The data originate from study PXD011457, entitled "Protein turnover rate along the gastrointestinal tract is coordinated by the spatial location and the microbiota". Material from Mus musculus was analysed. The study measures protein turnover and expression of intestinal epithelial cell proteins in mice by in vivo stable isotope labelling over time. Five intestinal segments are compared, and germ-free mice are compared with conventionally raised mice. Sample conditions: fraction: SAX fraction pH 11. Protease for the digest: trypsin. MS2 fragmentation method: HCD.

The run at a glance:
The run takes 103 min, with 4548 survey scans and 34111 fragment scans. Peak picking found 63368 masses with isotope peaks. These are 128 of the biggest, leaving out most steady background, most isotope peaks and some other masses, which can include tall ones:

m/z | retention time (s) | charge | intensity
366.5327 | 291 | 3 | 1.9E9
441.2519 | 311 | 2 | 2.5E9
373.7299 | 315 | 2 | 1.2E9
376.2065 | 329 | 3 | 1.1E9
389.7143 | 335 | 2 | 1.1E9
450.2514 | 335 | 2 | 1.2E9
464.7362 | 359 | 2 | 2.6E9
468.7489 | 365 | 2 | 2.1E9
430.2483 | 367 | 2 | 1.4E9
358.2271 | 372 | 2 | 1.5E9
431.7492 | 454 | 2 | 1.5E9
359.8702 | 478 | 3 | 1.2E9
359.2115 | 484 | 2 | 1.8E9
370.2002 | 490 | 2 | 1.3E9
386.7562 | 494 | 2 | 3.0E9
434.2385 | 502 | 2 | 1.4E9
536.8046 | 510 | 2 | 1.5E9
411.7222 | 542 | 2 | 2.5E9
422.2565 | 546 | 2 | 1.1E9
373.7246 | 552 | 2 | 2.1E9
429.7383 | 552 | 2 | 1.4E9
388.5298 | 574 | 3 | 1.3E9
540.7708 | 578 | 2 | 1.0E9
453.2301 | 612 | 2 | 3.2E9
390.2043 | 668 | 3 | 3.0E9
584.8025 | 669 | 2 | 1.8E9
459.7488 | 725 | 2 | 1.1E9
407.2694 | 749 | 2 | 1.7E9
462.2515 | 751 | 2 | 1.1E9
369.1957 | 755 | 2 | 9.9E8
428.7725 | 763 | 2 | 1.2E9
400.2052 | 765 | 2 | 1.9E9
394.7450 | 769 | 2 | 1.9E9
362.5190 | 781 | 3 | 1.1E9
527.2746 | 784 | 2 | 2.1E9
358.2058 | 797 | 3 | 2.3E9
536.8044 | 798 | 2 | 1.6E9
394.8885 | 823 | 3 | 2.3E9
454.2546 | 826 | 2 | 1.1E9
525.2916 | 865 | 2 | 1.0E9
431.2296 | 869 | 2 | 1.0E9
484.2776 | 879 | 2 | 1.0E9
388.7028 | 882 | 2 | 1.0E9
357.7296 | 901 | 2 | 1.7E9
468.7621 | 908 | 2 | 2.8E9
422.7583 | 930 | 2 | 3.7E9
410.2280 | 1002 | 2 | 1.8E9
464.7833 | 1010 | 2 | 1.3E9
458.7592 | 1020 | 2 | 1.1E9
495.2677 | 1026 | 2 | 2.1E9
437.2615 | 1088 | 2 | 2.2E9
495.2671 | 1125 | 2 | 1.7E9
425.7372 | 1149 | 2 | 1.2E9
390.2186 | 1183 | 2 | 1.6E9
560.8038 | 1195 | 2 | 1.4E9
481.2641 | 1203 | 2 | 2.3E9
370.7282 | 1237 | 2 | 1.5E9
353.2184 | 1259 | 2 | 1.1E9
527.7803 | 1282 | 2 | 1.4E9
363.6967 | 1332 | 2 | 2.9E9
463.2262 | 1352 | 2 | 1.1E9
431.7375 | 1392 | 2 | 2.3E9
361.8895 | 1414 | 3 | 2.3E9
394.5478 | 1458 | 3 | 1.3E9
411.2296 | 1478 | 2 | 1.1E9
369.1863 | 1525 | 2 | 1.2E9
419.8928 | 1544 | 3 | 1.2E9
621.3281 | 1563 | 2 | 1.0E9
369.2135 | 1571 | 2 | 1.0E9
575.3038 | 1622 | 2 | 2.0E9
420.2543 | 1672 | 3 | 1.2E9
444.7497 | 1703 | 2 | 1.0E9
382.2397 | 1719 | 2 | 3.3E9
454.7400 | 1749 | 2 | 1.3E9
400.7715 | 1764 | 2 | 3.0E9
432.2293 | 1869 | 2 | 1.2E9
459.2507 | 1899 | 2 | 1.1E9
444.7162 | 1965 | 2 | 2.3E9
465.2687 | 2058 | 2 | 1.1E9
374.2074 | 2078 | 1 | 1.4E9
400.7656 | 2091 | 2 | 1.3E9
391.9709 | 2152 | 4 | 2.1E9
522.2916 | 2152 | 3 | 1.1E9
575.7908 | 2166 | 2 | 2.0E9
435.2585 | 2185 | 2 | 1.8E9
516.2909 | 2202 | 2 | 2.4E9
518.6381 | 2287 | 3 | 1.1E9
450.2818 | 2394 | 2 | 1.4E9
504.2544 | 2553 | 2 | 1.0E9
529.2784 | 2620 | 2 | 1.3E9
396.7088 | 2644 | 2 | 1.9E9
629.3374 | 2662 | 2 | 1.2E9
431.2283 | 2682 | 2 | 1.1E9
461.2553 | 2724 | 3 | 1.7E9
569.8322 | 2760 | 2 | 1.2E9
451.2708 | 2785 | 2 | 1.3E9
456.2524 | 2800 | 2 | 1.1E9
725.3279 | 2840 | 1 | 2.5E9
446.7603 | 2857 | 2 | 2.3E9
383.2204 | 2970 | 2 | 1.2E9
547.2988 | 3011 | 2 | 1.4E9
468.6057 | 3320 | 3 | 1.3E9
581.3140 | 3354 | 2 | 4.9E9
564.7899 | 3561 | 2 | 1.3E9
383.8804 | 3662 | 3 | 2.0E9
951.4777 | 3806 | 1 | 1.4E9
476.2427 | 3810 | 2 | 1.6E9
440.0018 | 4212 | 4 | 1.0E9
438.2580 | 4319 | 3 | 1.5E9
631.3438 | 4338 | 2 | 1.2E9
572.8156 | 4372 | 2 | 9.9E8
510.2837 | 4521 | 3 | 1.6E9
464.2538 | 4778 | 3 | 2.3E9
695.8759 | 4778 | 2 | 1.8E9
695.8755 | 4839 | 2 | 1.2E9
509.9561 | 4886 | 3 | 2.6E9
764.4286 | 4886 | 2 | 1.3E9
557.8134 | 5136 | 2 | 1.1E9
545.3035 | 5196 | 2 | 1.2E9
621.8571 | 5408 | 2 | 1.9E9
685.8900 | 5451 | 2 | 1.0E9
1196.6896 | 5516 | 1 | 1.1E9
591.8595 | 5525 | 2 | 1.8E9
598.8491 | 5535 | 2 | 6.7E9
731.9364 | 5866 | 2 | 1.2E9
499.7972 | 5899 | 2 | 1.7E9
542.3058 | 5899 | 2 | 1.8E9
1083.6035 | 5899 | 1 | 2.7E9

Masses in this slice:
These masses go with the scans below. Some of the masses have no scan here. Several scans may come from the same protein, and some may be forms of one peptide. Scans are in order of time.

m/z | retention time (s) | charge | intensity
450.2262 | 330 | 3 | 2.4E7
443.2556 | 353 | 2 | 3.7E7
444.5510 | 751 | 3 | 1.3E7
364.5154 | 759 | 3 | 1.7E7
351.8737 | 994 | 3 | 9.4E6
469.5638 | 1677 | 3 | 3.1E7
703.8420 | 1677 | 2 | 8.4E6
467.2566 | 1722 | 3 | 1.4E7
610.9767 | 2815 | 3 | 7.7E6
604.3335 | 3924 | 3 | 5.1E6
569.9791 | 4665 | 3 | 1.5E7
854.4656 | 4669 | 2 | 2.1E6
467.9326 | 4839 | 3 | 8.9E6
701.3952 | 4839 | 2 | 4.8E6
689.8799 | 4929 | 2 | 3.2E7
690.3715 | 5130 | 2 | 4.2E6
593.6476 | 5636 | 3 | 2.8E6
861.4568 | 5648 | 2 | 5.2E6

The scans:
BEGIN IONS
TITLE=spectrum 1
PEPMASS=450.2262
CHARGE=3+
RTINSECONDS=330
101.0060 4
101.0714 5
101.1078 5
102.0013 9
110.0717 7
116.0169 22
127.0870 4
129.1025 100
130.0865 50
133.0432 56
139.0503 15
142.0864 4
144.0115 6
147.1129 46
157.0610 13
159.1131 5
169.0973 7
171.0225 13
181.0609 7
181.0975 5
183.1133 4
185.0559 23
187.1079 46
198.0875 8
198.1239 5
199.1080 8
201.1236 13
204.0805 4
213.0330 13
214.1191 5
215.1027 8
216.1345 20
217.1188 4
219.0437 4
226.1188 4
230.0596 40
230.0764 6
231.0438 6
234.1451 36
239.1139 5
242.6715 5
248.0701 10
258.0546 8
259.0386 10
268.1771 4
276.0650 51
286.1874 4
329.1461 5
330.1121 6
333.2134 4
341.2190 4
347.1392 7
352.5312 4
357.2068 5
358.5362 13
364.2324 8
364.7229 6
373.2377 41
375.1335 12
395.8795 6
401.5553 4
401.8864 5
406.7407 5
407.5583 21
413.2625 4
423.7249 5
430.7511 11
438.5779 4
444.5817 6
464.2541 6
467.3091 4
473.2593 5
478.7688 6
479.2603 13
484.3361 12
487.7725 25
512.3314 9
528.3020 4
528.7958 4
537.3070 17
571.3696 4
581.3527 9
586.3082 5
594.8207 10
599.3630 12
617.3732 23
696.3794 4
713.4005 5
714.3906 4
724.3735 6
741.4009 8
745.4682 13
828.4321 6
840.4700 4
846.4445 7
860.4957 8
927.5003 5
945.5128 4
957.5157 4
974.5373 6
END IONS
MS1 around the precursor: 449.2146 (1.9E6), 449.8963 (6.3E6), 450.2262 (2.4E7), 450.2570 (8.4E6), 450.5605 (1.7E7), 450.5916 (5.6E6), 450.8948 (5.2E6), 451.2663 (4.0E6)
Best candidate: C(+57.02)DVNDKRQVSK
Conf.: 0.99
Competing matches: none
Protein: Ras-related protein Rab-8A (Rab8a, P55258)
Fragment assignments: 101.07 (imm. Q) | 101.11 (imm. K) | 129.10 (y1-H2O) | 130.09 (y1-NH3) | 133.04 (a1) | 147.11 (y1) | 159.11 (int(VS-CO)) | 169.10 (int(VS-H2O)) | 187.11 (int(VS)) | 214.12 (int(VN)) | 215.10 (int(DV)) | 216.13 (y2-H2O) | 217.12 (y2-NH3) | 230.08 (int(ND)) | 234.15 (y2) | 248.07 (a2) | 258.05 (b2-H2O) | 276.07 (b2) | 329.15 (int(DVN)) | 333.21 (y3) | 347.14 (a3) | 364.23 (y6-H2O²⁺) | 364.72 (y6-NH3²⁺) | 373.24 (y6²⁺) | 375.13 (b3) | 413.26 (int(KRQ)) | 430.75 (y7²⁺) | 478.77 (y8-H2O²⁺) | 479.26 (y8-NH3²⁺) | 487.77 (y8²⁺) | 512.33 (int(KRQV)) | 528.30 (y9-H2O²⁺) | 528.80 (y9-NH3²⁺) | 537.31 (y9²⁺) | 586.31 (y10-NH3²⁺) | 594.82 (y10²⁺) | 599.36 (y5-H2O) | 617.37 (y5) | 745.47 (y6) | 860.50 (y7) | 957.52 (y8-NH3) | 974.54 (y8)

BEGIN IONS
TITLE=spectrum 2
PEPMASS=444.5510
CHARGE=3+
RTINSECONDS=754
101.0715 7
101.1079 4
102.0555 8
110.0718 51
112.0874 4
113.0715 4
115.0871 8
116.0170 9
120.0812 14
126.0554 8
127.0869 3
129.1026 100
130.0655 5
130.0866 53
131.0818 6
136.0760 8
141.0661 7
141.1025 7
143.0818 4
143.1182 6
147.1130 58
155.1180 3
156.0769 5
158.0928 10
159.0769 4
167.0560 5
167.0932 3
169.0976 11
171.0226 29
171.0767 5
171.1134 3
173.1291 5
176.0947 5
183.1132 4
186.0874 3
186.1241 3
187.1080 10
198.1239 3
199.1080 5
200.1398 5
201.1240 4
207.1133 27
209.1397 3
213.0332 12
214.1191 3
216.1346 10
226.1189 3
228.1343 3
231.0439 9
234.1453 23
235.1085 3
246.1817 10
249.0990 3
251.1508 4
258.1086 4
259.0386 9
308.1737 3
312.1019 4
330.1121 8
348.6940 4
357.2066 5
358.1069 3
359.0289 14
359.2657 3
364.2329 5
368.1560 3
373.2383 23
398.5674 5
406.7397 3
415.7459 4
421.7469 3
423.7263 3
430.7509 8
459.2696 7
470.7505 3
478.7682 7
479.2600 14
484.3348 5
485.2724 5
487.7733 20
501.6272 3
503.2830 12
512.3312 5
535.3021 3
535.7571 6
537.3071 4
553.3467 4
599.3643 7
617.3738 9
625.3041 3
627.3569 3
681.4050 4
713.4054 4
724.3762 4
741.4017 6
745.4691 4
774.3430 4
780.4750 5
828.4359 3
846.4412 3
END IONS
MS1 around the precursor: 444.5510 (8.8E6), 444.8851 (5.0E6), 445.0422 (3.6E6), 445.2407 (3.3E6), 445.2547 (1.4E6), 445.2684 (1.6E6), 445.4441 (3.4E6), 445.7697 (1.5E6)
Compared with scan 1, the neutral mass is about 17.03 Da lighter. The peaks in common include that scan's y1, y2, y5, y6, y6²⁺, y7²⁺, y8²⁺ and y9²⁺. Moved by the same mass: scan 1's b2 to 259.04, b3 to 358.11.
Best candidate: C(+39.99)DVNDKRQVSK
Conf.: 0.75
Competing matches: none
Protein: Ras-related protein Rab-8A (Rab8a, P55258), if the peptide is right
Fragment assignments: 101.07 (imm. Q) | 101.11 (imm. K) | 112.09 (imm. R-NH3) | 116.02 (a1) | 129.10 (y1-H2O) | 130.09 (y1-NH3) | 147.11 (y1) | 216.13 (y2-H2O) | 231.04 (a2) | 234.15 (y2) | 259.04 (b2) | 330.11 (a3) | 358.11 (b3) | 364.23 (y6-H2O²⁺) | 373.24 (y6²⁺) | 421.75 (y7-H2O²⁺) | 430.75 (y7²⁺) | 478.77 (y8-H2O²⁺) | 479.26 (y8-NH3²⁺) | 487.77 (y8²⁺) | 512.33 (int(KRQV)) | 537.31 (y9²⁺) | 599.36 (y5-H2O) | 617.37 (y5) | 745.47 (y6)

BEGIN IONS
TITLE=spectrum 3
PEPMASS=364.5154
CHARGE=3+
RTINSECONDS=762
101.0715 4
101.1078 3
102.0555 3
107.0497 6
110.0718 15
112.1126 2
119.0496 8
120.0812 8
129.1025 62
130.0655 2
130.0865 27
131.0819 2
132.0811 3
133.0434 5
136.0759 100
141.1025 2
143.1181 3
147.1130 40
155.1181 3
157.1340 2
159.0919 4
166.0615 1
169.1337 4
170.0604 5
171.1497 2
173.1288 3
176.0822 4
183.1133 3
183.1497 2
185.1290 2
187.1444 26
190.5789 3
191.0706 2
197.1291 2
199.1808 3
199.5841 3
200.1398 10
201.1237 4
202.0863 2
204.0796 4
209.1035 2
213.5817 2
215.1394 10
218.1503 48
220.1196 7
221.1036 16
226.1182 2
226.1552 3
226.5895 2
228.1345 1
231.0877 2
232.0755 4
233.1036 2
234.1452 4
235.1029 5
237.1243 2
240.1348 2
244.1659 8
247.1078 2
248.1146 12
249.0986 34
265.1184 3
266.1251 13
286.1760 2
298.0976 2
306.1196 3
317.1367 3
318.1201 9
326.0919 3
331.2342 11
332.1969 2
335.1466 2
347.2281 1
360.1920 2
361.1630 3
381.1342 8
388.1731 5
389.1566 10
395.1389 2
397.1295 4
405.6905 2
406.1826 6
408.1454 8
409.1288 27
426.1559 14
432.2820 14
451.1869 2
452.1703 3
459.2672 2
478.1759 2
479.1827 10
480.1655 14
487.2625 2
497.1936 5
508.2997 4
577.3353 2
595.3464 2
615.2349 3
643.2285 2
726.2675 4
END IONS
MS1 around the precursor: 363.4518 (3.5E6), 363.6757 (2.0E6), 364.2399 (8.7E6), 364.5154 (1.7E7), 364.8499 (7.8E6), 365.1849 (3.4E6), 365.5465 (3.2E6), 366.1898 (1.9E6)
Best candidate: QHC(+57.02)AYTIAK
Conf.: 0.99
Competing matches: none
Protein: Hydroxysteroid dehydrogenase-like protein 2 (Hsdl2, Q2TPA8)
Fragment assignments: 101.07 (a1) | 101.11 (imm. K) | 110.07 (imm. H) | 129.10 (y1-H2O) | 130.09 (y1-NH3) | 133.04 (imm. C(cam)) | 136.08 (imm. Y) | 147.11 (y1) | 157.13 (int(IA-CO)) | 185.13 (int(IA)) | 187.14 (int(TI-CO)) | 197.13 (int(TI-H2O)) | 200.14 (y2-H2O) | 201.12 (y2-NH3) | 204.08 (int(C(+57.02)A-CO)) | 213.58 (b3²⁺) | 215.14 (int(TI)) | 218.15 (y2) | 232.08 (int(C(+57.02)A)) | 237.12 (int(YT-CO)) | 247.11 (int(YT-H2O)) | 248.11 (b2-H2O) | 249.10 (b4²⁺) | 265.12 (int(YT)) | 266.13 (b2) | 286.18 (int(TIA)) | 298.10 (int(HC(+57.02))) | 331.23 (y3) | 395.14 (int(C(+57.02)AY)) | 408.15 (b3-H2O) | 409.13 (b3-NH3) | 426.16 (b3) | 432.28 (y4) | 479.18 (b4-H2O) | 480.17 (b4-NH3) | 497.19 (b4) | 577.34 (y5-H2O) | 595.35 (y5) | 643.23 (b5-NH3)

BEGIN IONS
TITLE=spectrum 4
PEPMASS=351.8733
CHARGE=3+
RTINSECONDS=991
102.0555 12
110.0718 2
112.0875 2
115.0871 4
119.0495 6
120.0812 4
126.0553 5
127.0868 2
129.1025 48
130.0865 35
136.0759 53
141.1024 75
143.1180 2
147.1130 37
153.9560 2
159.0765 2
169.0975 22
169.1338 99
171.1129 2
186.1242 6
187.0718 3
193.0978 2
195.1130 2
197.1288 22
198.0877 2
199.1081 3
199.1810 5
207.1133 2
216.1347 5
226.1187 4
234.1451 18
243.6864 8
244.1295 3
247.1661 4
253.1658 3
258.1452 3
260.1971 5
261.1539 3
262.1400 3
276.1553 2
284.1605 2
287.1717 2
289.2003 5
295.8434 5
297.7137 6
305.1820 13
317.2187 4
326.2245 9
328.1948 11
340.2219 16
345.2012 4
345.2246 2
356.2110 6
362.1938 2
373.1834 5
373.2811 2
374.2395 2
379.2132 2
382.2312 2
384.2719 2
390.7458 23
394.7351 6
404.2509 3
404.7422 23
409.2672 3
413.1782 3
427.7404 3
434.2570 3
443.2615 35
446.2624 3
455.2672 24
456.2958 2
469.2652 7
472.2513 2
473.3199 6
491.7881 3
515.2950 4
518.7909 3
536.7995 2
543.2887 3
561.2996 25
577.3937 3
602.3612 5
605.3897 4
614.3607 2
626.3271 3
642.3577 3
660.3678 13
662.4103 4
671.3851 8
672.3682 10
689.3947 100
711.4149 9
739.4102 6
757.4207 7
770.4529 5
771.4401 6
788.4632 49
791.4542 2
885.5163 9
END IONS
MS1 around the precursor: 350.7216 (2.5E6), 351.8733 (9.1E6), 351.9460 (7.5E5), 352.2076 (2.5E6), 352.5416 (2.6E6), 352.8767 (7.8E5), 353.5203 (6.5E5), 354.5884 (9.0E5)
Best candidate: APPVSERGLK
Conf.: 0.99
Competing matches: none
Protein: Syntaxin-binding protein 3 (Stxbp3, Q60770)
Fragment assignments: 102.06 (imm. E) | 112.09 (imm. R-NH3) | 129.10 (y1-H2O) | 130.09 (y1-NH3) | 141.10 (a2) | 143.12 (int(GL-CO)) | 147.11 (y1) | 169.10 (b2) | 169.13 (int(PV-CO)) | 171.11 (int(GL)) | 195.11 (int(PP)) | 197.13 (int(PV)) | 260.20 (y2) | 284.16 (int(PVS)) | 295.84 (y8³⁺) | 317.22 (y3) | 328.19 (y9³⁺) | 345.20 (y6²⁺) | 373.18 (int(SER)) | 394.74 (y7²⁺) | 434.26 (y8-H2O²⁺) | 443.26 (y8²⁺) | 456.30 (y4-NH3) | 472.25 (int(VSER)) | 473.32 (y4) | 491.79 (y9²⁺) | 602.36 (y5) | 626.33 (int(PVSERG)) | 671.39 (y6-H2O) | 672.37 (y6-NH3) | 689.39 (y6) | 770.45 (y7-H2O) | 771.44 (y7-NH3) | 788.46 (y7) | 885.52 (y8)

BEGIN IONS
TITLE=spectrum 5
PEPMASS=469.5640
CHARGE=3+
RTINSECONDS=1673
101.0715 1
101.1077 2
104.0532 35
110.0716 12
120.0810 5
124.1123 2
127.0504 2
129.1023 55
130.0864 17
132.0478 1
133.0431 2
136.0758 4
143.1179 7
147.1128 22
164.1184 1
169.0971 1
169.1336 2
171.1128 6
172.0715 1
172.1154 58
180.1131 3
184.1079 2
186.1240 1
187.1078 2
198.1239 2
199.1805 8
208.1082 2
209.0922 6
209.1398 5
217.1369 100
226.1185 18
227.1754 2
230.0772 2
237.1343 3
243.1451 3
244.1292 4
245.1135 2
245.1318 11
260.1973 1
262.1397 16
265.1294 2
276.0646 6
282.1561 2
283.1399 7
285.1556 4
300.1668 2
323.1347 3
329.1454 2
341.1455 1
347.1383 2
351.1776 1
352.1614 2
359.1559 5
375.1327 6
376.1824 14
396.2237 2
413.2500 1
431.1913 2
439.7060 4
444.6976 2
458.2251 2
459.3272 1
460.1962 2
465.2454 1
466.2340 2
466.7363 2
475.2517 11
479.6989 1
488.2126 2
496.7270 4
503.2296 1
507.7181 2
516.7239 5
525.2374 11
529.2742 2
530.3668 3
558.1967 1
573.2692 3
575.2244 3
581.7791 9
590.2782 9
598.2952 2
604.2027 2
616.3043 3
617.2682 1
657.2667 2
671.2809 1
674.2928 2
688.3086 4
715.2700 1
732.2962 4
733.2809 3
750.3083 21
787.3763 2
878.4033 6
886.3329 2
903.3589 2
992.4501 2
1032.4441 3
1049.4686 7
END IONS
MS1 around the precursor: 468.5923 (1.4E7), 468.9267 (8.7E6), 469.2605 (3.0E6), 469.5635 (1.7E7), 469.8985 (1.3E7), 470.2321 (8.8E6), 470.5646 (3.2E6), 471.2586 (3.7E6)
Best candidate: MILGNKC(+57.02)DVNDK
Conf.: 0.99
Competing matches: none
Protein: Ras-related protein Rab-8A (Rab8a, P55258)
Fragment assignments: 101.11 (imm. K) | 104.05 (imm. M) | 129.10 (y1-H2O) | 130.09 (y1-NH3) | 133.04 (imm. C(cam)) | 143.12 (int(LG-CO)) | 147.11 (y1) | 171.11 (int(LG)) | 172.07 (int(GN)) | 199.18 (int(IL-CO)) | 217.14 (a2) | 227.18 (int(IL)) | 230.08 (int(ND)) | 243.15 (int(NK)) | 244.13 (y2-H2O) | 245.11 (y2-NH3) | 245.13 (b2) | 262.14 (y2) | 276.06 (int(C(+57.02)D)) | 285.16 (int(LGN)) | 300.17 (int(GNK)) | 329.15 (int(DVN)) | 359.16 (y3-NH3) | 375.13 (int(C(+57.02)DV)) | 376.18 (y3) | 413.25 (int(LGNK)) | 431.19 (y7-NH3²⁺) | 439.71 (y7²⁺) | 458.23 (y4-NH3) | 460.20 (int(GNKC(+57.02))) | 475.25 (y4) | 488.21 (y8-NH3²⁺) | 496.73 (y8²⁺) | 503.23 (int(KC(+57.02)DV)) | 516.72 (y9-NH3²⁺) | 525.24 (y9²⁺) | 581.78 (y10²⁺) | 590.28 (y5) | 732.30 (y6-H2O) | 733.28 (y6-NH3) | 750.31 (y6) | 878.40 (y7) | 992.45 (y8) | 1032.44 (y9-NH3) | 1049.47 (y9)

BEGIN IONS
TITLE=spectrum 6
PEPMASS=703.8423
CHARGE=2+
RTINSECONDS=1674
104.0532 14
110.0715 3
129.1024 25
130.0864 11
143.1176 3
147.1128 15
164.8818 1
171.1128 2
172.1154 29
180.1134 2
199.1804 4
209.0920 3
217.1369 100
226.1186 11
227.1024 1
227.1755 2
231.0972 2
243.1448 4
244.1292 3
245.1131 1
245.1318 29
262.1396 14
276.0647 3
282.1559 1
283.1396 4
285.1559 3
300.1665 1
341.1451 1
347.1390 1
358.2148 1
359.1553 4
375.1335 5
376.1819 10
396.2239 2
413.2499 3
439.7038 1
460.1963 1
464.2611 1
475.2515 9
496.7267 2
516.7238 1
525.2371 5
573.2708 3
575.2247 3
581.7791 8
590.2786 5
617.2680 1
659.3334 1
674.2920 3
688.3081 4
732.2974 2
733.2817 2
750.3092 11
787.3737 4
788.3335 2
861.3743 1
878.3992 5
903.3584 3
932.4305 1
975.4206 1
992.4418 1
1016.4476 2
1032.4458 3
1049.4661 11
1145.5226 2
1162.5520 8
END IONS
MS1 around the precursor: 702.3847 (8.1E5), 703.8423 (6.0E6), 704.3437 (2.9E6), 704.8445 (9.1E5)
The same neutral mass as scan 5, at another charge and at about the same time. Recurring here: that scan's y6, y7, y7²⁺, y8, y8²⁺, y9, y9²⁺ and y10²⁺.
Best candidate: MILGNKC(+57.02)DVNDK
Conf.: 0.99
Competing matches: none
Protein: Ras-related protein Rab-8A (Rab8a, P55258)
Fragment assignments: 104.05 (imm. M) | 129.10 (y1-H2O) | 130.09 (y1-NH3) | 143.12 (int(LG-CO)) | 147.11 (y1) | 171.11 (int(LG)) | 199.18 (int(IL-CO)) | 217.14 (a2) | 227.18 (int(IL)) | 243.14 (int(NK)) | 244.13 (y2-H2O) | 245.11 (y2-NH3) | 245.13 (b2) | 262.14 (y2) | 276.06 (int(C(+57.02)D)) | 285.16 (int(LGN)) | 300.17 (int(GNK)) | 358.21 (b3) | 359.16 (y3-NH3) | 375.13 (int(C(+57.02)DV)) | 376.18 (y3) | 413.25 (int(LGNK)) | 439.70 (y7²⁺) | 460.20 (int(GNKC(+57.02))) | 475.25 (y4) | 496.73 (y8²⁺) | 516.72 (y9-NH3²⁺) | 525.24 (y9²⁺) | 573.27 (b10²⁺) | 581.78 (y10²⁺) | 590.28 (y5) | 732.30 (y6-H2O) | 733.28 (y6-NH3) | 750.31 (y6) | 861.37 (y7-NH3) | 878.40 (y7) | 932.43 (b8) | 975.42 (y8-NH3) | 992.44 (y8) | 1032.45 (y9-NH3) | 1049.47 (y9) | 1162.55 (y10)

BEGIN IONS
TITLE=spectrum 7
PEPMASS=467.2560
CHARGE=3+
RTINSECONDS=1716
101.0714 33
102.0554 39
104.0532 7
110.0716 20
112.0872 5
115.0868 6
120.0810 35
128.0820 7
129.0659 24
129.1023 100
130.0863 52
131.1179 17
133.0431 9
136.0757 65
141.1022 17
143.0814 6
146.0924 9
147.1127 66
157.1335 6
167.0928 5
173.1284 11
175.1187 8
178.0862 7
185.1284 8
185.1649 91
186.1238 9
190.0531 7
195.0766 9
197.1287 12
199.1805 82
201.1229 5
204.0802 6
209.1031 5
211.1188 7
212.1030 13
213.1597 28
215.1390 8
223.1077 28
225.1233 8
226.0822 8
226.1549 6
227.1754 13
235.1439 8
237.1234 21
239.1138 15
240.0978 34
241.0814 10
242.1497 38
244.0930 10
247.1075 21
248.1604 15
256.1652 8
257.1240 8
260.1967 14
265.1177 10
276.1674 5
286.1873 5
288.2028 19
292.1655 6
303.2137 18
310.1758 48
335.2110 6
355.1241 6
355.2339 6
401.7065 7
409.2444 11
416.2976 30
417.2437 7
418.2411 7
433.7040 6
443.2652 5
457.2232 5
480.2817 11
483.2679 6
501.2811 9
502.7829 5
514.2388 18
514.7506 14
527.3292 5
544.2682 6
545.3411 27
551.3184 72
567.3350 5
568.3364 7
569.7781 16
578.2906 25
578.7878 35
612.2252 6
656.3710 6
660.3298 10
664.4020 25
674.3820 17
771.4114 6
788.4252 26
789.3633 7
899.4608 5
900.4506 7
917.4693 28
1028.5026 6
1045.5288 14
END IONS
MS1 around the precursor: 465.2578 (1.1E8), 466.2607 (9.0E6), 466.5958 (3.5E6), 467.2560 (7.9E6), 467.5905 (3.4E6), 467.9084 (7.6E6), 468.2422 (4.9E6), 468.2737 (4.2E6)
Best candidate: LLQQENEELRK
Conf.: 0.99
Competing matches: none
Protein: Tight junction-associated protein 1 (Tjap1, Q9DCD5)
Fragment assignments: 101.07 (imm. Q) | 102.06 (imm. E) | 112.09 (imm. R-NH3) | 129.10 (y1-H2O) | 130.09 (y1-NH3) | 147.11 (y1) | 199.18 (a2) | 227.18 (b2) | 286.19 (y2-NH3) | 303.21 (y2) | 355.23 (b3) | 416.30 (y3) | 514.75 (y8-NH3²⁺) | 527.33 (y4-H2O) | 545.34 (y4) | 578.29 (y9-H2O²⁺) | 578.79 (y9-NH3²⁺) | 656.37 (y5-H2O) | 674.38 (y5) | 788.43 (y6) | 899.46 (y7-H2O) | 917.47 (y7) | 1028.50 (y8-NH3) | 1045.53 (y8)

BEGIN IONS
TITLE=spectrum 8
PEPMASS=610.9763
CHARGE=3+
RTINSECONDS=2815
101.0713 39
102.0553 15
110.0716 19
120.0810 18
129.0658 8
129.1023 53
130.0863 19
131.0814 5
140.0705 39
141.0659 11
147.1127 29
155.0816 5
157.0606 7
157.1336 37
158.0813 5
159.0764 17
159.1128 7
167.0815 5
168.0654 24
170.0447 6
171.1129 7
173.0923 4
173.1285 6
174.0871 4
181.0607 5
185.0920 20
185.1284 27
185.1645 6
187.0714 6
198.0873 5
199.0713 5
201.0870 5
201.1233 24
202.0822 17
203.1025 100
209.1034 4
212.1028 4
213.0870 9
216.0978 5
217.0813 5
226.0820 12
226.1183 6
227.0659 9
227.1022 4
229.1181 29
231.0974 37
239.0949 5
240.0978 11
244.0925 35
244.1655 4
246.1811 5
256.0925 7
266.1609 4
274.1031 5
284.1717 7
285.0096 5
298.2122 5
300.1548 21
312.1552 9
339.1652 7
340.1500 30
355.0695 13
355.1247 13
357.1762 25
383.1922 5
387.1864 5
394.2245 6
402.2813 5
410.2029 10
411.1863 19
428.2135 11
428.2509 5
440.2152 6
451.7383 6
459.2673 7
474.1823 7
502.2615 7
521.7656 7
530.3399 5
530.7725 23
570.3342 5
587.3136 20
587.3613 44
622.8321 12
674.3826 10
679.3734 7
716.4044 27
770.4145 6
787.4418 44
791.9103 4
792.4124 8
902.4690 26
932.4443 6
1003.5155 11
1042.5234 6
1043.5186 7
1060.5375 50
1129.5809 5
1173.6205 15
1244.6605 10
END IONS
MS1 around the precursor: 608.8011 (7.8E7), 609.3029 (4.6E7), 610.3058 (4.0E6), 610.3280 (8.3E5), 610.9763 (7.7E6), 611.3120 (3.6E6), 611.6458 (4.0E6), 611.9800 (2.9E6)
Best candidate: TEQDLALGTDAEGQRVK
Conf.: 0.99
Competing matches: none
Protein: Syntaxin-binding protein 3 (Stxbp3, Q60770)
Fragment assignments: 101.07 (imm. Q) | 102.06 (imm. E) | 129.10 (y1-H2O) | 130.09 (y1-NH3) | 131.08 (int(GT-CO)) | 141.07 (int(GT-H2O)) | 147.11 (y1) | 157.13 (int(LA-CO)) | 159.08 (int(GT)) | 171.11 (int(LG)) | 173.09 (int(AE-CO)) | 185.13 (int(LA)) | 187.07 (int(DA)) | 199.07 (int(TD-H2O)) | 201.09 (int(AE)) | 201.12 (int(DL-CO)) | 203.10 (a2) | 213.09 (b2-H2O) | 216.10 (int(QD-CO)) | 217.08 (int(TD)) | 229.12 (int(DL)) | 231.10 (b2) | 244.09 (int(QD)) | 246.18 (y2) | 256.09 (int(GTD-H2O)) | 274.10 (int(GTD)) | 298.21 (int(LAL)) | 300.15 (int(DLA)) | 357.18 (int(QDL)) | 387.19 (int(LGTD)) | 394.22 (y7²⁺) | 402.28 (y3) | 428.21 (int(QDLA)) | 451.74 (y8²⁺) | 474.18 (b4) | 502.26 (y9²⁺) | 521.77 (y10-H2O²⁺) | 530.34 (y4) | 530.77 (y10²⁺) | 570.33 (y5-NH3) | 587.31 (y11²⁺) | 587.36 (y5) | 622.83 (y12²⁺) | 679.37 (y13²⁺) | 716.40 (y6) | 770.41 (y7-NH3) | 787.44 (y7) | 791.91 (y15-H2O²⁺) | 792.41 (y15-H2O²⁺ M+1) | 902.47 (y8) | 1003.52 (y9) | 1042.52 (y10-H2O) | 1043.52 (y10-NH3) | 1060.54 (y10) | 1173.62 (y11) | 1244.66 (y12)

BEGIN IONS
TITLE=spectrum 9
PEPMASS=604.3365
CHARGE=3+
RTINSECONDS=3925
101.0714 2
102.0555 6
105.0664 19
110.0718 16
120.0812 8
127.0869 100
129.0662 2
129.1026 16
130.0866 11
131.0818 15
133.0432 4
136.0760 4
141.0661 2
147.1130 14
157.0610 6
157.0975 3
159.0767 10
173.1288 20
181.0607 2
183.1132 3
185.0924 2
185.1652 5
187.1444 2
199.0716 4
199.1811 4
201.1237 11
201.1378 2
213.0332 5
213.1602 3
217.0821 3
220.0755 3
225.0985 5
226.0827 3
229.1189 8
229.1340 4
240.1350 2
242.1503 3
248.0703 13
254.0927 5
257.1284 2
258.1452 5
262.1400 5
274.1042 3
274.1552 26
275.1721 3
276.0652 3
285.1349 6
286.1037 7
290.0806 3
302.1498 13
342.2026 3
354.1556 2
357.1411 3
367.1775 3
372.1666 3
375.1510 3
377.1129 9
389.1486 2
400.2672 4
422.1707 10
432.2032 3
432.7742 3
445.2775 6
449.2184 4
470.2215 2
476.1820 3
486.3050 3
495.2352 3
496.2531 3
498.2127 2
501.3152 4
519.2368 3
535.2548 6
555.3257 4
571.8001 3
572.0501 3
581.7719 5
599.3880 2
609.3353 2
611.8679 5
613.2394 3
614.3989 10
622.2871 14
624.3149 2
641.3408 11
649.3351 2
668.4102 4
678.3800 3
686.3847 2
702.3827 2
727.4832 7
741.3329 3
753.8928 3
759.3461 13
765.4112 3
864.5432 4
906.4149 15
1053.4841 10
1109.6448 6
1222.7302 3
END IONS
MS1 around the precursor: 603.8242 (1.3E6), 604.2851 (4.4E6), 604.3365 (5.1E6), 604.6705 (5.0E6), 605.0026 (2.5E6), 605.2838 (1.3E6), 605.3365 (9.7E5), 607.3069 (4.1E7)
Best candidate: SC(+57.02)EVIIGSTHILTPRK
Conf.: 0.90
Competing matches: none
Protein: Syntaxin-binding protein 3 (Stxbp3, Q60770)
Fragment assignments: 102.06 (imm. E) | 110.07 (imm. H) | 129.10 (y1-H2O) | 130.09 (y1-NH3) | 133.04 (imm. C(cam)) | 147.11 (y1) | 220.08 (a2) | 248.07 (b2) | 377.11 (b3) | 400.27 (y3) | 432.77 (y7²⁺) | 476.18 (b4) | 501.32 (y4) | 555.33 (y10²⁺) | 611.87 (y11²⁺) | 614.40 (y5) | 668.41 (y12²⁺) | 727.48 (y6) | 864.54 (y7) | 1109.64 (y10) | 1222.73 (y11)

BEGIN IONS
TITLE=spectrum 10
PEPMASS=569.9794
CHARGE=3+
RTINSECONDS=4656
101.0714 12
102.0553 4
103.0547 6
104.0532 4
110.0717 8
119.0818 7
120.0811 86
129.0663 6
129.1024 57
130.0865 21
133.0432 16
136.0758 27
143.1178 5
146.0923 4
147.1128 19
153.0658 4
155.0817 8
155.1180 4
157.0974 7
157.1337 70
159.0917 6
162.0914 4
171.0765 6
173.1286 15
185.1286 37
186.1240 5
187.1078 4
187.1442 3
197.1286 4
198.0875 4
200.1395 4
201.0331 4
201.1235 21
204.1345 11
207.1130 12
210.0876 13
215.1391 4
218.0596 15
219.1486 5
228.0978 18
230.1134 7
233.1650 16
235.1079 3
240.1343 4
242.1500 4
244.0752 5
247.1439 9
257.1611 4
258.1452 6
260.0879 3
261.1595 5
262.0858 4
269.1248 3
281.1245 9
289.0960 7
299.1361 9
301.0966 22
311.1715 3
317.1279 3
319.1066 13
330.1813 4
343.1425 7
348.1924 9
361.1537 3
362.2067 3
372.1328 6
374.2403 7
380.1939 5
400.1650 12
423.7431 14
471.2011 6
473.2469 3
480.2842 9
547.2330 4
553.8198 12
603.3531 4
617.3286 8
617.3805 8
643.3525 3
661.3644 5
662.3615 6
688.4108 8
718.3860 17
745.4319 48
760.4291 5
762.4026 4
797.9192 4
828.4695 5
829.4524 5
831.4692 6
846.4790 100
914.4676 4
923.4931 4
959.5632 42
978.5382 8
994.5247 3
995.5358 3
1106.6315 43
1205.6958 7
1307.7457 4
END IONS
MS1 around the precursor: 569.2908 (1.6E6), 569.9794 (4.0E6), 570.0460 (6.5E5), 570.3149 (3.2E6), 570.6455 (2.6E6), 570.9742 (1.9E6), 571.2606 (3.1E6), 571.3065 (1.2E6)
Best candidate: LAGC(+57.02)TVFITGASRGIGK
Conf.: 0.99
Competing matches: none
Protein: Hydroxysteroid dehydrogenase-like protein 2 (Hsdl2, Q2TPA8)
Fragment assignments: 101.07 (int(AG-CO)) | 120.08 (imm. F) | 129.07 (int(AG)) | 129.10 (y1-H2O) | 130.09 (y1-NH3) | 133.04 (imm. C(cam)) | 147.11 (y1) | 157.13 (a2) | 173.13 (int(TV-CO)) | 185.13 (b2) | 186.12 (y2-H2O) | 187.11 (y2-NH3) | 187.14 (int(IT-CO)) | 197.13 (int(IT-H2O)) | 201.12 (int(TV)) | 204.13 (y2) | 215.14 (int(IT)) | 218.06 (int(GC(+57.02))) | 219.15 (int(VF-CO)) | 230.11 (int(TGA)) | 233.17 (int(FI-CO)) | 242.15 (b3) | 244.08 (int(C(+57.02)T-H2O)) | 247.14 (int(VF)) | 257.16 (y5-NH3²⁺) | 261.16 (int(FI)) | 262.09 (int(C(+57.02)T)) | 289.10 (int(AGC(+57.02))) | 301.10 (int(GC(+57.02)T-H2O)) | 319.11 (int(GC(+57.02)T)) | 330.18 (int(TVF-H2O)) | 343.14 (int(C(+57.02)TV-H2O)) | 348.19 (int(TVF)) | 361.15 (int(C(+57.02)TV)) | 362.21 (int(FIT)) | 374.24 (y4) | 423.74 (y9²⁺) | 480.28 (y10²⁺) | 553.82 (y11²⁺) | 603.35 (y12²⁺) | 688.41 (y7) | 745.43 (y8) | 762.40 (y15²⁺) | 797.92 (y16²⁺) | 828.47 (y9-H2O) | 829.45 (y9-NH3) | 846.48 (y9) | 959.56 (y10) | 1106.63 (y11) | 1205.70 (y12)

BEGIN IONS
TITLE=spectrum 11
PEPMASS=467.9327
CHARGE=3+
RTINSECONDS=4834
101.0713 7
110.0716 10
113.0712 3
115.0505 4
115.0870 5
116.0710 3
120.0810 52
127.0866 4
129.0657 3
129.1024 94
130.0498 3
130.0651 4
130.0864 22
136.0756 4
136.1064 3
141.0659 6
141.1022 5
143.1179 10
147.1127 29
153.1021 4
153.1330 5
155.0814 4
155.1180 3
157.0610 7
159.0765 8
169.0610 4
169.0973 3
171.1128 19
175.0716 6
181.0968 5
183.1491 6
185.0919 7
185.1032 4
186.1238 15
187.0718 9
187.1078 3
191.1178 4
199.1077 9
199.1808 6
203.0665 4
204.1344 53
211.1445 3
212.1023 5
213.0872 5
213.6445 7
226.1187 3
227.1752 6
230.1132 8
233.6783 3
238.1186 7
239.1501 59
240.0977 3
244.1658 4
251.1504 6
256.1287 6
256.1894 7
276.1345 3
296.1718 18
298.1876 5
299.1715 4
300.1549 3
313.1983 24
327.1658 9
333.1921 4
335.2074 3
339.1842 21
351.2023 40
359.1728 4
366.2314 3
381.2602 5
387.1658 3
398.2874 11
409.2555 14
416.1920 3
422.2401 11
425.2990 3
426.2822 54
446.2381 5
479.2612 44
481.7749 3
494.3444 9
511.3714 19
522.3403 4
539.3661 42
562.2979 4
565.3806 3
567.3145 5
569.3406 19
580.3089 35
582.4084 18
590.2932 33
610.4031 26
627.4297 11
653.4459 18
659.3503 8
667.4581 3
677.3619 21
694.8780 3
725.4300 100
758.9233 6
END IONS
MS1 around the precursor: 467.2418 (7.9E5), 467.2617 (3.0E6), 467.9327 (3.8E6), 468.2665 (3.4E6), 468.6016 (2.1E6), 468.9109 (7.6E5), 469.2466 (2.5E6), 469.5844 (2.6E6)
Best candidate: (+57.02)-VRLLADPTGAFGK
Conf.: 0.75
Competing matches: none
Protein: Peroxiredoxin-5, mitochondrial (Prdx5, P99029), if the peptide is right
Fragment assignments: 101.07 (int(GA-CO)) | 120.08 (imm. F) | 129.07 (int(GA)) | 129.10 (a1) | 130.09 (y1-NH3) | 141.07 (int(TG-H2O)) | 147.11 (y1) | 159.08 (int(TG)) | 171.11 (int(PT-CO)) | 181.10 (int(PT-H2O)) | 185.09 (int(DP-CO)) | 186.12 (y2-H2O) | 187.07 (int(AD)) | 187.11 (y2-NH3) | 199.11 (int(PT)) | 199.18 (int(LL-CO)) | 204.13 (y2) | 212.10 (int(TGA-H2O)) | 213.09 (int(DP)) | 213.64 (b3²⁺) | 227.18 (int(LL)) | 230.11 (int(TGA)) | 238.12 (int(PTG-H2O)) | 256.13 (int(PTG)) | 276.13 (int(GAF)) | 296.17 (b2-NH3) | 300.15 (int(LAD)) | 313.20 (b2) | 327.17 (int(PTGA)) | 333.19 (y3-H2O) | 339.18 (y7²⁺) | 351.20 (y3) | 398.29 (a3) | 409.26 (b3-NH3) | 422.24 (y4) | 426.28 (b3) | 479.26 (y5) | 481.77 (b9-H2O²⁺) | 511.37 (a4) | 522.34 (b4-NH3) | 539.37 (b4) | 562.30 (y6-H2O) | 580.31 (y6) | 582.41 (a5) | 610.40 (b5) | 659.35 (y7-H2O) | 677.36 (y7) | 725.43 (b6)

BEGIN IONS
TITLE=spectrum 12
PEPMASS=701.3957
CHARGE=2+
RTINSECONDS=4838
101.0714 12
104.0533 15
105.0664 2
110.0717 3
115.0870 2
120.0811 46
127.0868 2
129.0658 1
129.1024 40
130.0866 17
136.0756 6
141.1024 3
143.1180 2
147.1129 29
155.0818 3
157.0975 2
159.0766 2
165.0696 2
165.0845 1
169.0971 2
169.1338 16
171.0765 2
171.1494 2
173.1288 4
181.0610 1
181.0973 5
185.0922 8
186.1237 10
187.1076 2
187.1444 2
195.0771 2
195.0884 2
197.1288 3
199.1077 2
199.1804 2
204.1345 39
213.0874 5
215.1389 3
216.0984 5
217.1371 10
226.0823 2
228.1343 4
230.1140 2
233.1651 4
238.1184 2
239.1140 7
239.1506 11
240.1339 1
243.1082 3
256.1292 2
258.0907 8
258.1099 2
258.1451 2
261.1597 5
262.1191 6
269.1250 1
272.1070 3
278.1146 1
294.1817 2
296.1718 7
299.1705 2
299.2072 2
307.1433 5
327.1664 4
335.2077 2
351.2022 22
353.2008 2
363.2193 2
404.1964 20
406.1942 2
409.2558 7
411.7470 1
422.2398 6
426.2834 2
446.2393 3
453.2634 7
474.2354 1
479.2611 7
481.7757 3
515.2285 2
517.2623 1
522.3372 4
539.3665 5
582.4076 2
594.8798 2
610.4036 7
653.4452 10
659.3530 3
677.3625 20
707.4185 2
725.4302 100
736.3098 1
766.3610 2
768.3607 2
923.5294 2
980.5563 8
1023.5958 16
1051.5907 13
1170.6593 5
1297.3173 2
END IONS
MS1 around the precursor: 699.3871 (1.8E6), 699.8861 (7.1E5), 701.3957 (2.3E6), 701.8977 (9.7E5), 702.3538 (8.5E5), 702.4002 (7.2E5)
Best candidate: (+57.02)-VRLLADPTGAFGK
Conf.: 0.85
Competing matches: none
Protein: Peroxiredoxin-5, mitochondrial (Prdx5, P99029)
Fragment assignments: 101.07 (int(GA-CO)) | 120.08 (imm. F) | 129.07 (int(GA)) | 129.10 (a1) | 130.09 (y1-NH3) | 147.11 (y1) | 157.10 (b1) | 159.08 (int(TG)) | 181.10 (int(PT-H2O)) | 185.09 (int(DP-CO)) | 186.12 (y2-H2O) | 187.11 (y2-NH3) | 199.11 (int(PT)) | 204.13 (y2) | 213.09 (int(DP)) | 230.11 (int(TGA)) | 238.12 (int(PTG-H2O)) | 256.13 (int(PTG)) | 296.17 (b2-NH3) | 327.17 (int(PTGA)) | 351.20 (y3) | 363.22 (b6²⁺) | 409.26 (b3-NH3) | 411.75 (b7²⁺) | 422.24 (y4) | 426.28 (b3) | 453.26 (b8-H2O²⁺) | 474.24 (int(PTGAF)) | 479.26 (y5) | 481.78 (b9-H2O²⁺) | 522.34 (b4-NH3) | 539.37 (b4) | 582.41 (a5) | 610.40 (b5) | 659.35 (y7-H2O) | 677.36 (y7) | 707.42 (b6-H2O) | 725.43 (b6) | 923.53 (b8) | 980.56 (b9) | 1023.60 (a10) | 1051.59 (b10)

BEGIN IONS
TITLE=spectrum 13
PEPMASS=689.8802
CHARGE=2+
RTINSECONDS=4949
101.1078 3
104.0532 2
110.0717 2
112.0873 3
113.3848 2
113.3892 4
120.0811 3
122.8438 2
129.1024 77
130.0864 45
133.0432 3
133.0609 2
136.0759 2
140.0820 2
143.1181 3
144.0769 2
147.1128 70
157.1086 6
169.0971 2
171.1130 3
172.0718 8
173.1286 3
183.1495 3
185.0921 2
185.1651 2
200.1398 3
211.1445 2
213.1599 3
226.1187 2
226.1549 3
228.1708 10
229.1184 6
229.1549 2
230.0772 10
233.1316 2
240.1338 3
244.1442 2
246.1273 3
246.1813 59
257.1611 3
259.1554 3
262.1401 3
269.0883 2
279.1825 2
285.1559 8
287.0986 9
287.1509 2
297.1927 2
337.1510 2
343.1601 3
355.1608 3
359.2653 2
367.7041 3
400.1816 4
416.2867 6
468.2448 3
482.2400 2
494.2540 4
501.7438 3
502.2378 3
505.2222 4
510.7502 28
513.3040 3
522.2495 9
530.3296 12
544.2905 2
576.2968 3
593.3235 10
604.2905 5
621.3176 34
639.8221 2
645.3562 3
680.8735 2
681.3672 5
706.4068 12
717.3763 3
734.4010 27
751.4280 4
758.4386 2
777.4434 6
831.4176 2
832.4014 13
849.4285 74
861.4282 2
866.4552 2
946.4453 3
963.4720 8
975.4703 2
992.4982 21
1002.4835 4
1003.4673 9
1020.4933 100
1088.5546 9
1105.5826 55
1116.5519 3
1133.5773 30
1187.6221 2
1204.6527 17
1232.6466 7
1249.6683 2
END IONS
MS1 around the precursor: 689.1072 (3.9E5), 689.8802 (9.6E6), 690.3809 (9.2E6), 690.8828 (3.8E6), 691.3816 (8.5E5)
Best candidate: RFSMVIDNGIVK
Conf.: 0.99
Competing matches: none
Protein: Peroxiredoxin-5, mitochondrial (Prdx5, P99029)
Fragment assignments: 101.11 (imm. K) | 104.05 (imm. M) | 112.09 (imm. R-NH3) | 120.08 (imm. F) | 129.10 (y1-H2O) | 130.09 (y1-NH3) | 143.12 (int(GI-CO)) | 144.08 (int(NG-CO)) | 147.11 (y1) | 171.11 (int(GI)) | 172.07 (int(NG)) | 185.17 (int(VI-CO)) | 213.16 (int(VI)) | 228.17 (y2-H2O) | 229.12 (int(ID)) | 229.15 (y2-NH3) | 230.08 (int(DN)) | 246.18 (y2) | 285.16 (int(NGI)) | 287.10 (int(DNG)) | 287.15 (b2-NH3) | 343.16 (int(IDN)) | 359.27 (y3) | 367.70 (b6²⁺) | 400.18 (int(IDNG)) | 416.29 (y4) | 482.24 (b8²⁺) | 494.25 (a4) | 501.74 (b9-H2O²⁺) | 502.24 (b9-NH3²⁺) | 505.22 (b4-NH3) | 510.75 (b9²⁺) | 513.30 (y5-NH3) | 522.25 (b4) | 530.33 (y5) | 593.32 (a5) | 604.29 (b5-NH3) | 621.32 (b5) | 645.36 (y6) | 680.87 (p-H2O²⁺) | 681.37 (p-NH3²⁺) | 706.41 (a6) | 717.38 (b6-NH3) | 734.40 (b6) | 758.44 (y7) | 831.42 (b7-H2O) | 832.40 (b7-NH3) | 849.43 (b7) | 946.45 (b8-NH3) | 963.47 (b8) | 992.50 (a9) | 1002.48 (b9-H2O) | 1003.47 (b9-NH3) | 1020.49 (b9) | 1105.58 (a10) | 1116.55 (b10-NH3) | 1133.58 (b10) | 1204.65 (a11) | 1232.65 (b11)

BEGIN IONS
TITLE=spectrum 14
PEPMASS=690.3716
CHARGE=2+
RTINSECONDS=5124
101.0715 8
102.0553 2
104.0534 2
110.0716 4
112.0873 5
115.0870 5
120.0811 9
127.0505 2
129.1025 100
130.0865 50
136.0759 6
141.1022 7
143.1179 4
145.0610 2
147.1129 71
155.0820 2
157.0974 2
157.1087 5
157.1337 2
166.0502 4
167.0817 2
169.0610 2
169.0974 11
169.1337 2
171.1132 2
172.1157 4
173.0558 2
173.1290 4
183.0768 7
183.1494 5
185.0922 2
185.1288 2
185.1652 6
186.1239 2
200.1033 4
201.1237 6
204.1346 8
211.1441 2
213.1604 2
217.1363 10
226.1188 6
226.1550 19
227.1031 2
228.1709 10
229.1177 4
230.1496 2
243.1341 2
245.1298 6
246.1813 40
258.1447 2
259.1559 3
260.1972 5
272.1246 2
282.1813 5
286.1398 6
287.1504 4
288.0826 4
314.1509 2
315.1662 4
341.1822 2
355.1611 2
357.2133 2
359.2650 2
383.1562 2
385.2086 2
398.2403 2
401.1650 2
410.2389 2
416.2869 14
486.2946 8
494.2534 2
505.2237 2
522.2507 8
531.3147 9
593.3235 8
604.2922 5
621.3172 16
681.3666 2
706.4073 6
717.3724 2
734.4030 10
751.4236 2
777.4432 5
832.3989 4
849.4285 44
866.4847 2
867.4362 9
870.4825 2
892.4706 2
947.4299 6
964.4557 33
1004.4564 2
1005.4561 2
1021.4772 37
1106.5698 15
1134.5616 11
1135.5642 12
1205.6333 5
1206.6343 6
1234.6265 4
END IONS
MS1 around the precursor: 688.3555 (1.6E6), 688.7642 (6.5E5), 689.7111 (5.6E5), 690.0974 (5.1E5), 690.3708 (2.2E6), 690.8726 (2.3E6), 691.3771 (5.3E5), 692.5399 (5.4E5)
Against scan 13, the neutral mass is about 0.98 Da heavier. Recurring here: scan 13's b4, b5, b6, b7, y1, y2, y3 and y4. Shifted by that mass: scan 13's b8 to 964.46, b9 to 1021.48, b10 to 1134.56, y5 to 531.31.
Best candidate: RFSMVIDN(+0.98)GIVK
Conf.: 0.99
Competing matches: none
Protein: Peroxiredoxin-5, mitochondrial (Prdx5, P99029)
Fragment assignments: 104.05 (imm. M) | 112.09 (imm. R-NH3) | 120.08 (imm. F) | 129.10 (y1-H2O) | 130.09 (y1-NH3) | 143.12 (int(GI-CO)) | 145.06 (int(N(+0.98)G-CO)) | 147.11 (y1) | 171.11 (int(GI)) | 173.06 (int(N(+0.98)G)) | 185.17 (int(VI-CO)) | 201.12 (int(ID-CO)) | 213.16 (int(VI)) | 228.17 (y2-H2O) | 229.12 (int(ID)) | 246.18 (y2) | 286.14 (int(N(+0.98)GI)) | 287.15 (b2-NH3) | 288.08 (int(DN(+0.98)G)) | 359.27 (y3) | 385.21 (int(N(+0.98)GIV)) | 401.17 (int(IDN(+0.98)G)) | 416.29 (y4) | 494.25 (a4) | 505.22 (b4-NH3) | 522.25 (b4) | 531.31 (y5) | 593.32 (a5) | 604.29 (b5-NH3) | 621.32 (b5) | 681.37 (p-H2O²⁺) | 706.41 (a6) | 717.37 (b6-NH3) | 734.40 (b6) | 832.40 (b7-NH3) | 849.43 (b7) | 947.43 (b8-NH3) | 964.46 (b8) | 1004.46 (b9-NH3) | 1005.46 (b9-NH3 M+1) | 1021.48 (b9) | 1106.57 (a10) | 1134.56 (b10) | 1135.56 (b10 M+1) | 1205.63 (y11-H2O) | 1206.63 (y11-H2O M+1)

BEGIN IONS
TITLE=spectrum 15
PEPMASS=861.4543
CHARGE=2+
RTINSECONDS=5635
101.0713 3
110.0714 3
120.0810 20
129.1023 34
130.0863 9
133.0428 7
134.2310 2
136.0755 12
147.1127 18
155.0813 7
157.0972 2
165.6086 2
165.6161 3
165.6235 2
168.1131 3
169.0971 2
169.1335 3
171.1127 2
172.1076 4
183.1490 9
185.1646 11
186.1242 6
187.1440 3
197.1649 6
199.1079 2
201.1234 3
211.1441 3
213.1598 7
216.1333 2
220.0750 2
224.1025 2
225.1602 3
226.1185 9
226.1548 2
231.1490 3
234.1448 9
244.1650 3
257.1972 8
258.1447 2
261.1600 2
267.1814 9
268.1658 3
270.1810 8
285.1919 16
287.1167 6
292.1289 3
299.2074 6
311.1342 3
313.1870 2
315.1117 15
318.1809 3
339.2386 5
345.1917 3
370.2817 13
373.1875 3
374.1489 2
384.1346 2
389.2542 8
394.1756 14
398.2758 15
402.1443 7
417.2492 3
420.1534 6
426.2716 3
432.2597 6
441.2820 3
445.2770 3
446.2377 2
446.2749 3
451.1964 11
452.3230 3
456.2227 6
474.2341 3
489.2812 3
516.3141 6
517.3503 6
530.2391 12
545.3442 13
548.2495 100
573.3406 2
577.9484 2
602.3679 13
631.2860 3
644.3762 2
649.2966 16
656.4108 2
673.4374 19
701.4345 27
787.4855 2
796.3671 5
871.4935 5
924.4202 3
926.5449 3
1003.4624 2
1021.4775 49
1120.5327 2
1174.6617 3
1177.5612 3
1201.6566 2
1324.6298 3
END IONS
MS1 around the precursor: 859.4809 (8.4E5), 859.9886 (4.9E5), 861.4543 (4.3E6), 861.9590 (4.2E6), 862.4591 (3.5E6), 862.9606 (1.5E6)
Best candidate: KGVLFGVPGAFTPGC(+57.02)SK
Conf.: 0.99
Competing matches: none
Protein: Peroxiredoxin-5, mitochondrial (Prdx5, P99029)
Fragment assignments: 120.08 (imm. F) | 129.10 (y1-H2O) | 130.09 (y1-NH3) | 133.04 (imm. C(cam)) | 147.11 (y1) | 155.08 (int(PG)) | 157.10 (int(GV)) | 168.11 (b2-H2O) | 169.10 (b2-NH3) | 171.11 (int(TP-CO)) | 185.16 (int(VL-CO)) | 186.12 (b2) | 199.11 (int(TP)) | 213.16 (int(VL)) | 216.13 (y2-H2O) | 226.12 (int(PGA)) | 234.14 (y2) | 257.20 (a3) | 261.16 (int(LF)) | 267.18 (b3-H2O) | 268.17 (b3-NH3) | 270.18 (int(GVL)) | 285.19 (b3) | 315.11 (int(PGC(+57.02))) | 318.18 (int(LFG)) | 370.28 (a4) | 373.19 (int(PGAF)) | 394.18 (y3) | 398.28 (b4) | 402.14 (int(PGC(+57.02)S)) | 417.25 (int(GVLF)) | 451.20 (y4) | 474.23 (int(PGAFT)) | 517.35 (a5) | 530.24 (y5-H2O) | 545.34 (b5) | 548.25 (y5) | 602.37 (b6) | 631.29 (y6-H2O) | 649.30 (y6) | 673.44 (a7) | 701.43 (b7) | 796.37 (y7) | 924.42 (y9) | 926.54 (b10) | 1003.46 (y10-H2O) | 1021.48 (y10) | 1174.66 (b12) | 1177.56 (y12) | 1324.63 (y13)

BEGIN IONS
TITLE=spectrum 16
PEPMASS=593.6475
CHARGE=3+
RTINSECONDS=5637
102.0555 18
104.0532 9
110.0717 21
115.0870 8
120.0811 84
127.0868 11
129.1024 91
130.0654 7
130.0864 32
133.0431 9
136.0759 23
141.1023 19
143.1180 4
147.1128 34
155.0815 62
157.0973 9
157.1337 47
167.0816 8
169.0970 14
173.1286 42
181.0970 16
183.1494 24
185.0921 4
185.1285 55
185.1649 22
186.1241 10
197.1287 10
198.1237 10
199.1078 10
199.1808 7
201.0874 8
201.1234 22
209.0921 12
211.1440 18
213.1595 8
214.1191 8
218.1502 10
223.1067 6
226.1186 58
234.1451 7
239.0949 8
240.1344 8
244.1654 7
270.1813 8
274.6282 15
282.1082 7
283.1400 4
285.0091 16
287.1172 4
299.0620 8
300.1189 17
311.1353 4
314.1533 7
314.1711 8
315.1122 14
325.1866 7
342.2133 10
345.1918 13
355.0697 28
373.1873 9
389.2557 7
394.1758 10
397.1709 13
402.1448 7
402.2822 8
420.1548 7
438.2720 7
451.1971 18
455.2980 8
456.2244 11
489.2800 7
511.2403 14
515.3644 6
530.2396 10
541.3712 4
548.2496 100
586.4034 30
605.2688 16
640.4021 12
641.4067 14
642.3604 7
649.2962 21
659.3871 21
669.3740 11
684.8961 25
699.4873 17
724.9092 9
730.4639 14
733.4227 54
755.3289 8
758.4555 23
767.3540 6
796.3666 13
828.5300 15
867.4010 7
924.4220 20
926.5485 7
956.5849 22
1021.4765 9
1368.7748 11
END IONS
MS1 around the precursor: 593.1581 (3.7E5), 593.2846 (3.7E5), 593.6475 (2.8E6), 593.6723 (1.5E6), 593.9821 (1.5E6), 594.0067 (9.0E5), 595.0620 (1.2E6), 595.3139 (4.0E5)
Compared with scan 15, the neutral mass is about 57.03 Da heavier. Recurring here: that scan's y2, y3, y4, y5, y6, y7, y9 and y10. Moved by the same mass: that scan's b3 to 342.21, b4 to 455.30, b6 to 659.39, b7 to 758.46.
Best candidate: (+57.02)-KGVLFGVPGAFTPGC(+57.02)SK
Conf.: 0.70
Competing matches: K(+57.02)GVLFGVPGAFTPGC(+57.02)SK [0.05]
Protein: Peroxiredoxin-5, mitochondrial (Prdx5, P99029), if the peptide is right
Fragment assignments (top candidate): 120.08 (imm. F) | 129.10 (y1-H2O) | 130.09 (y1-NH3) | 133.04 (imm. C(cam)) | 147.11 (y1) | 186.12 (b1) | 226.12 (b2-NH3) | 234.15 (y2) | 270.18 (int(GVL)) | 274.63 (y5²⁺) | 315.11 (int(PGC(+57.02))) | 325.19 (b3-NH3) | 342.21 (b3) | 373.19 (int(PGAF)) | 394.18 (y3) | 402.14 (int(PGC(+57.02)S)) | 438.27 (b4-NH3) | 451.20 (y4) | 455.30 (b4) | 511.24 (y10²⁺) | 530.24 (y5-H2O) | 548.25 (y5) | 642.36 (b6-NH3) | 649.30 (y6) | 659.39 (b6) | 730.46 (a7) | 758.46 (b7) | 796.37 (y7) | 867.40 (y8) | 924.42 (y9) | 1021.48 (y10)

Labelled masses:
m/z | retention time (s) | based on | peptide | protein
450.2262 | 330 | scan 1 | C(+57.02)DVNDKRQVSK | Rab8a
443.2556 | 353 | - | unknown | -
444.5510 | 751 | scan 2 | C(+39.99)DVNDKRQVSK (uncertain) | Rab8a, if the peptide is right
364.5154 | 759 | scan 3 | QHC(+57.02)AYTIAK | Hsdl2
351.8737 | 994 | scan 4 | APPVSERGLK | Stxbp3
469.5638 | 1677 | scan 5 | MILGNKC(+57.02)DVNDK | Rab8a
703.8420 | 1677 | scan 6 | MILGNKC(+57.02)DVNDK | Rab8a
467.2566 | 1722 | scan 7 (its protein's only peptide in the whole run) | LLQQENEELRK | Tjap1 (rests on one peptide)
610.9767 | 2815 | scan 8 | TEQDLALGTDAEGQRVK | Stxbp3
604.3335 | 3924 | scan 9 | SC(+57.02)EVIIGSTHILTPRK | Stxbp3
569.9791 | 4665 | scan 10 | LAGC(+57.02)TVFITGASRGIGK | Hsdl2
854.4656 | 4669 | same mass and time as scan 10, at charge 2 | LAGC(+57.02)TVFITGASRGIGK | Hsdl2
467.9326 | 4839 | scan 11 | (+57.02)-VRLLADPTGAFGK (uncertain) | Prdx5, if the peptide is right
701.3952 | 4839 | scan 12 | (+57.02)-VRLLADPTGAFGK | Prdx5
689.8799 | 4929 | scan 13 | RFSMVIDNGIVK | Prdx5
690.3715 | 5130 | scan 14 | RFSMVIDN(+0.98)GIVK | Prdx5
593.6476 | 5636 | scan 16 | (+57.02)-KGVLFGVPGAFTPGC(+57.02)SK (uncertain) | Prdx5, if the peptide is right
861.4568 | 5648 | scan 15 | KGVLFGVPGAFTPGC(+57.02)SK | Prdx5

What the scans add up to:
- Scans 1, 5 and 6: 2 peptides of Ras-related protein Rab-8A (Rab8a, P55258). These scans cover residues 117-133 of its 207 residues. Scan 2 may belong here too.
- Scans 3 and 10: 2 peptides of Hydroxysteroid dehydrogenase-like protein 2 (Hsdl2, Q2TPA8). These scans cover residues 8-24 and 164-172 of its 490 residues.
- Scans 4, 8 and 9: 3 peptides of Syntaxin-binding protein 3 (Stxbp3, Q60770). These scans cover residues 2-11, 368-384 and 557-572 of its 592 residues.
- Scans 12, 13, 14 and 15: 3 peptides of Peroxiredoxin-5, mitochondrial (Prdx5, P99029). These scans cover residues 82-98, 143-155 and 176-187 of its 210 residues. Scans 11 and 16 may belong here too.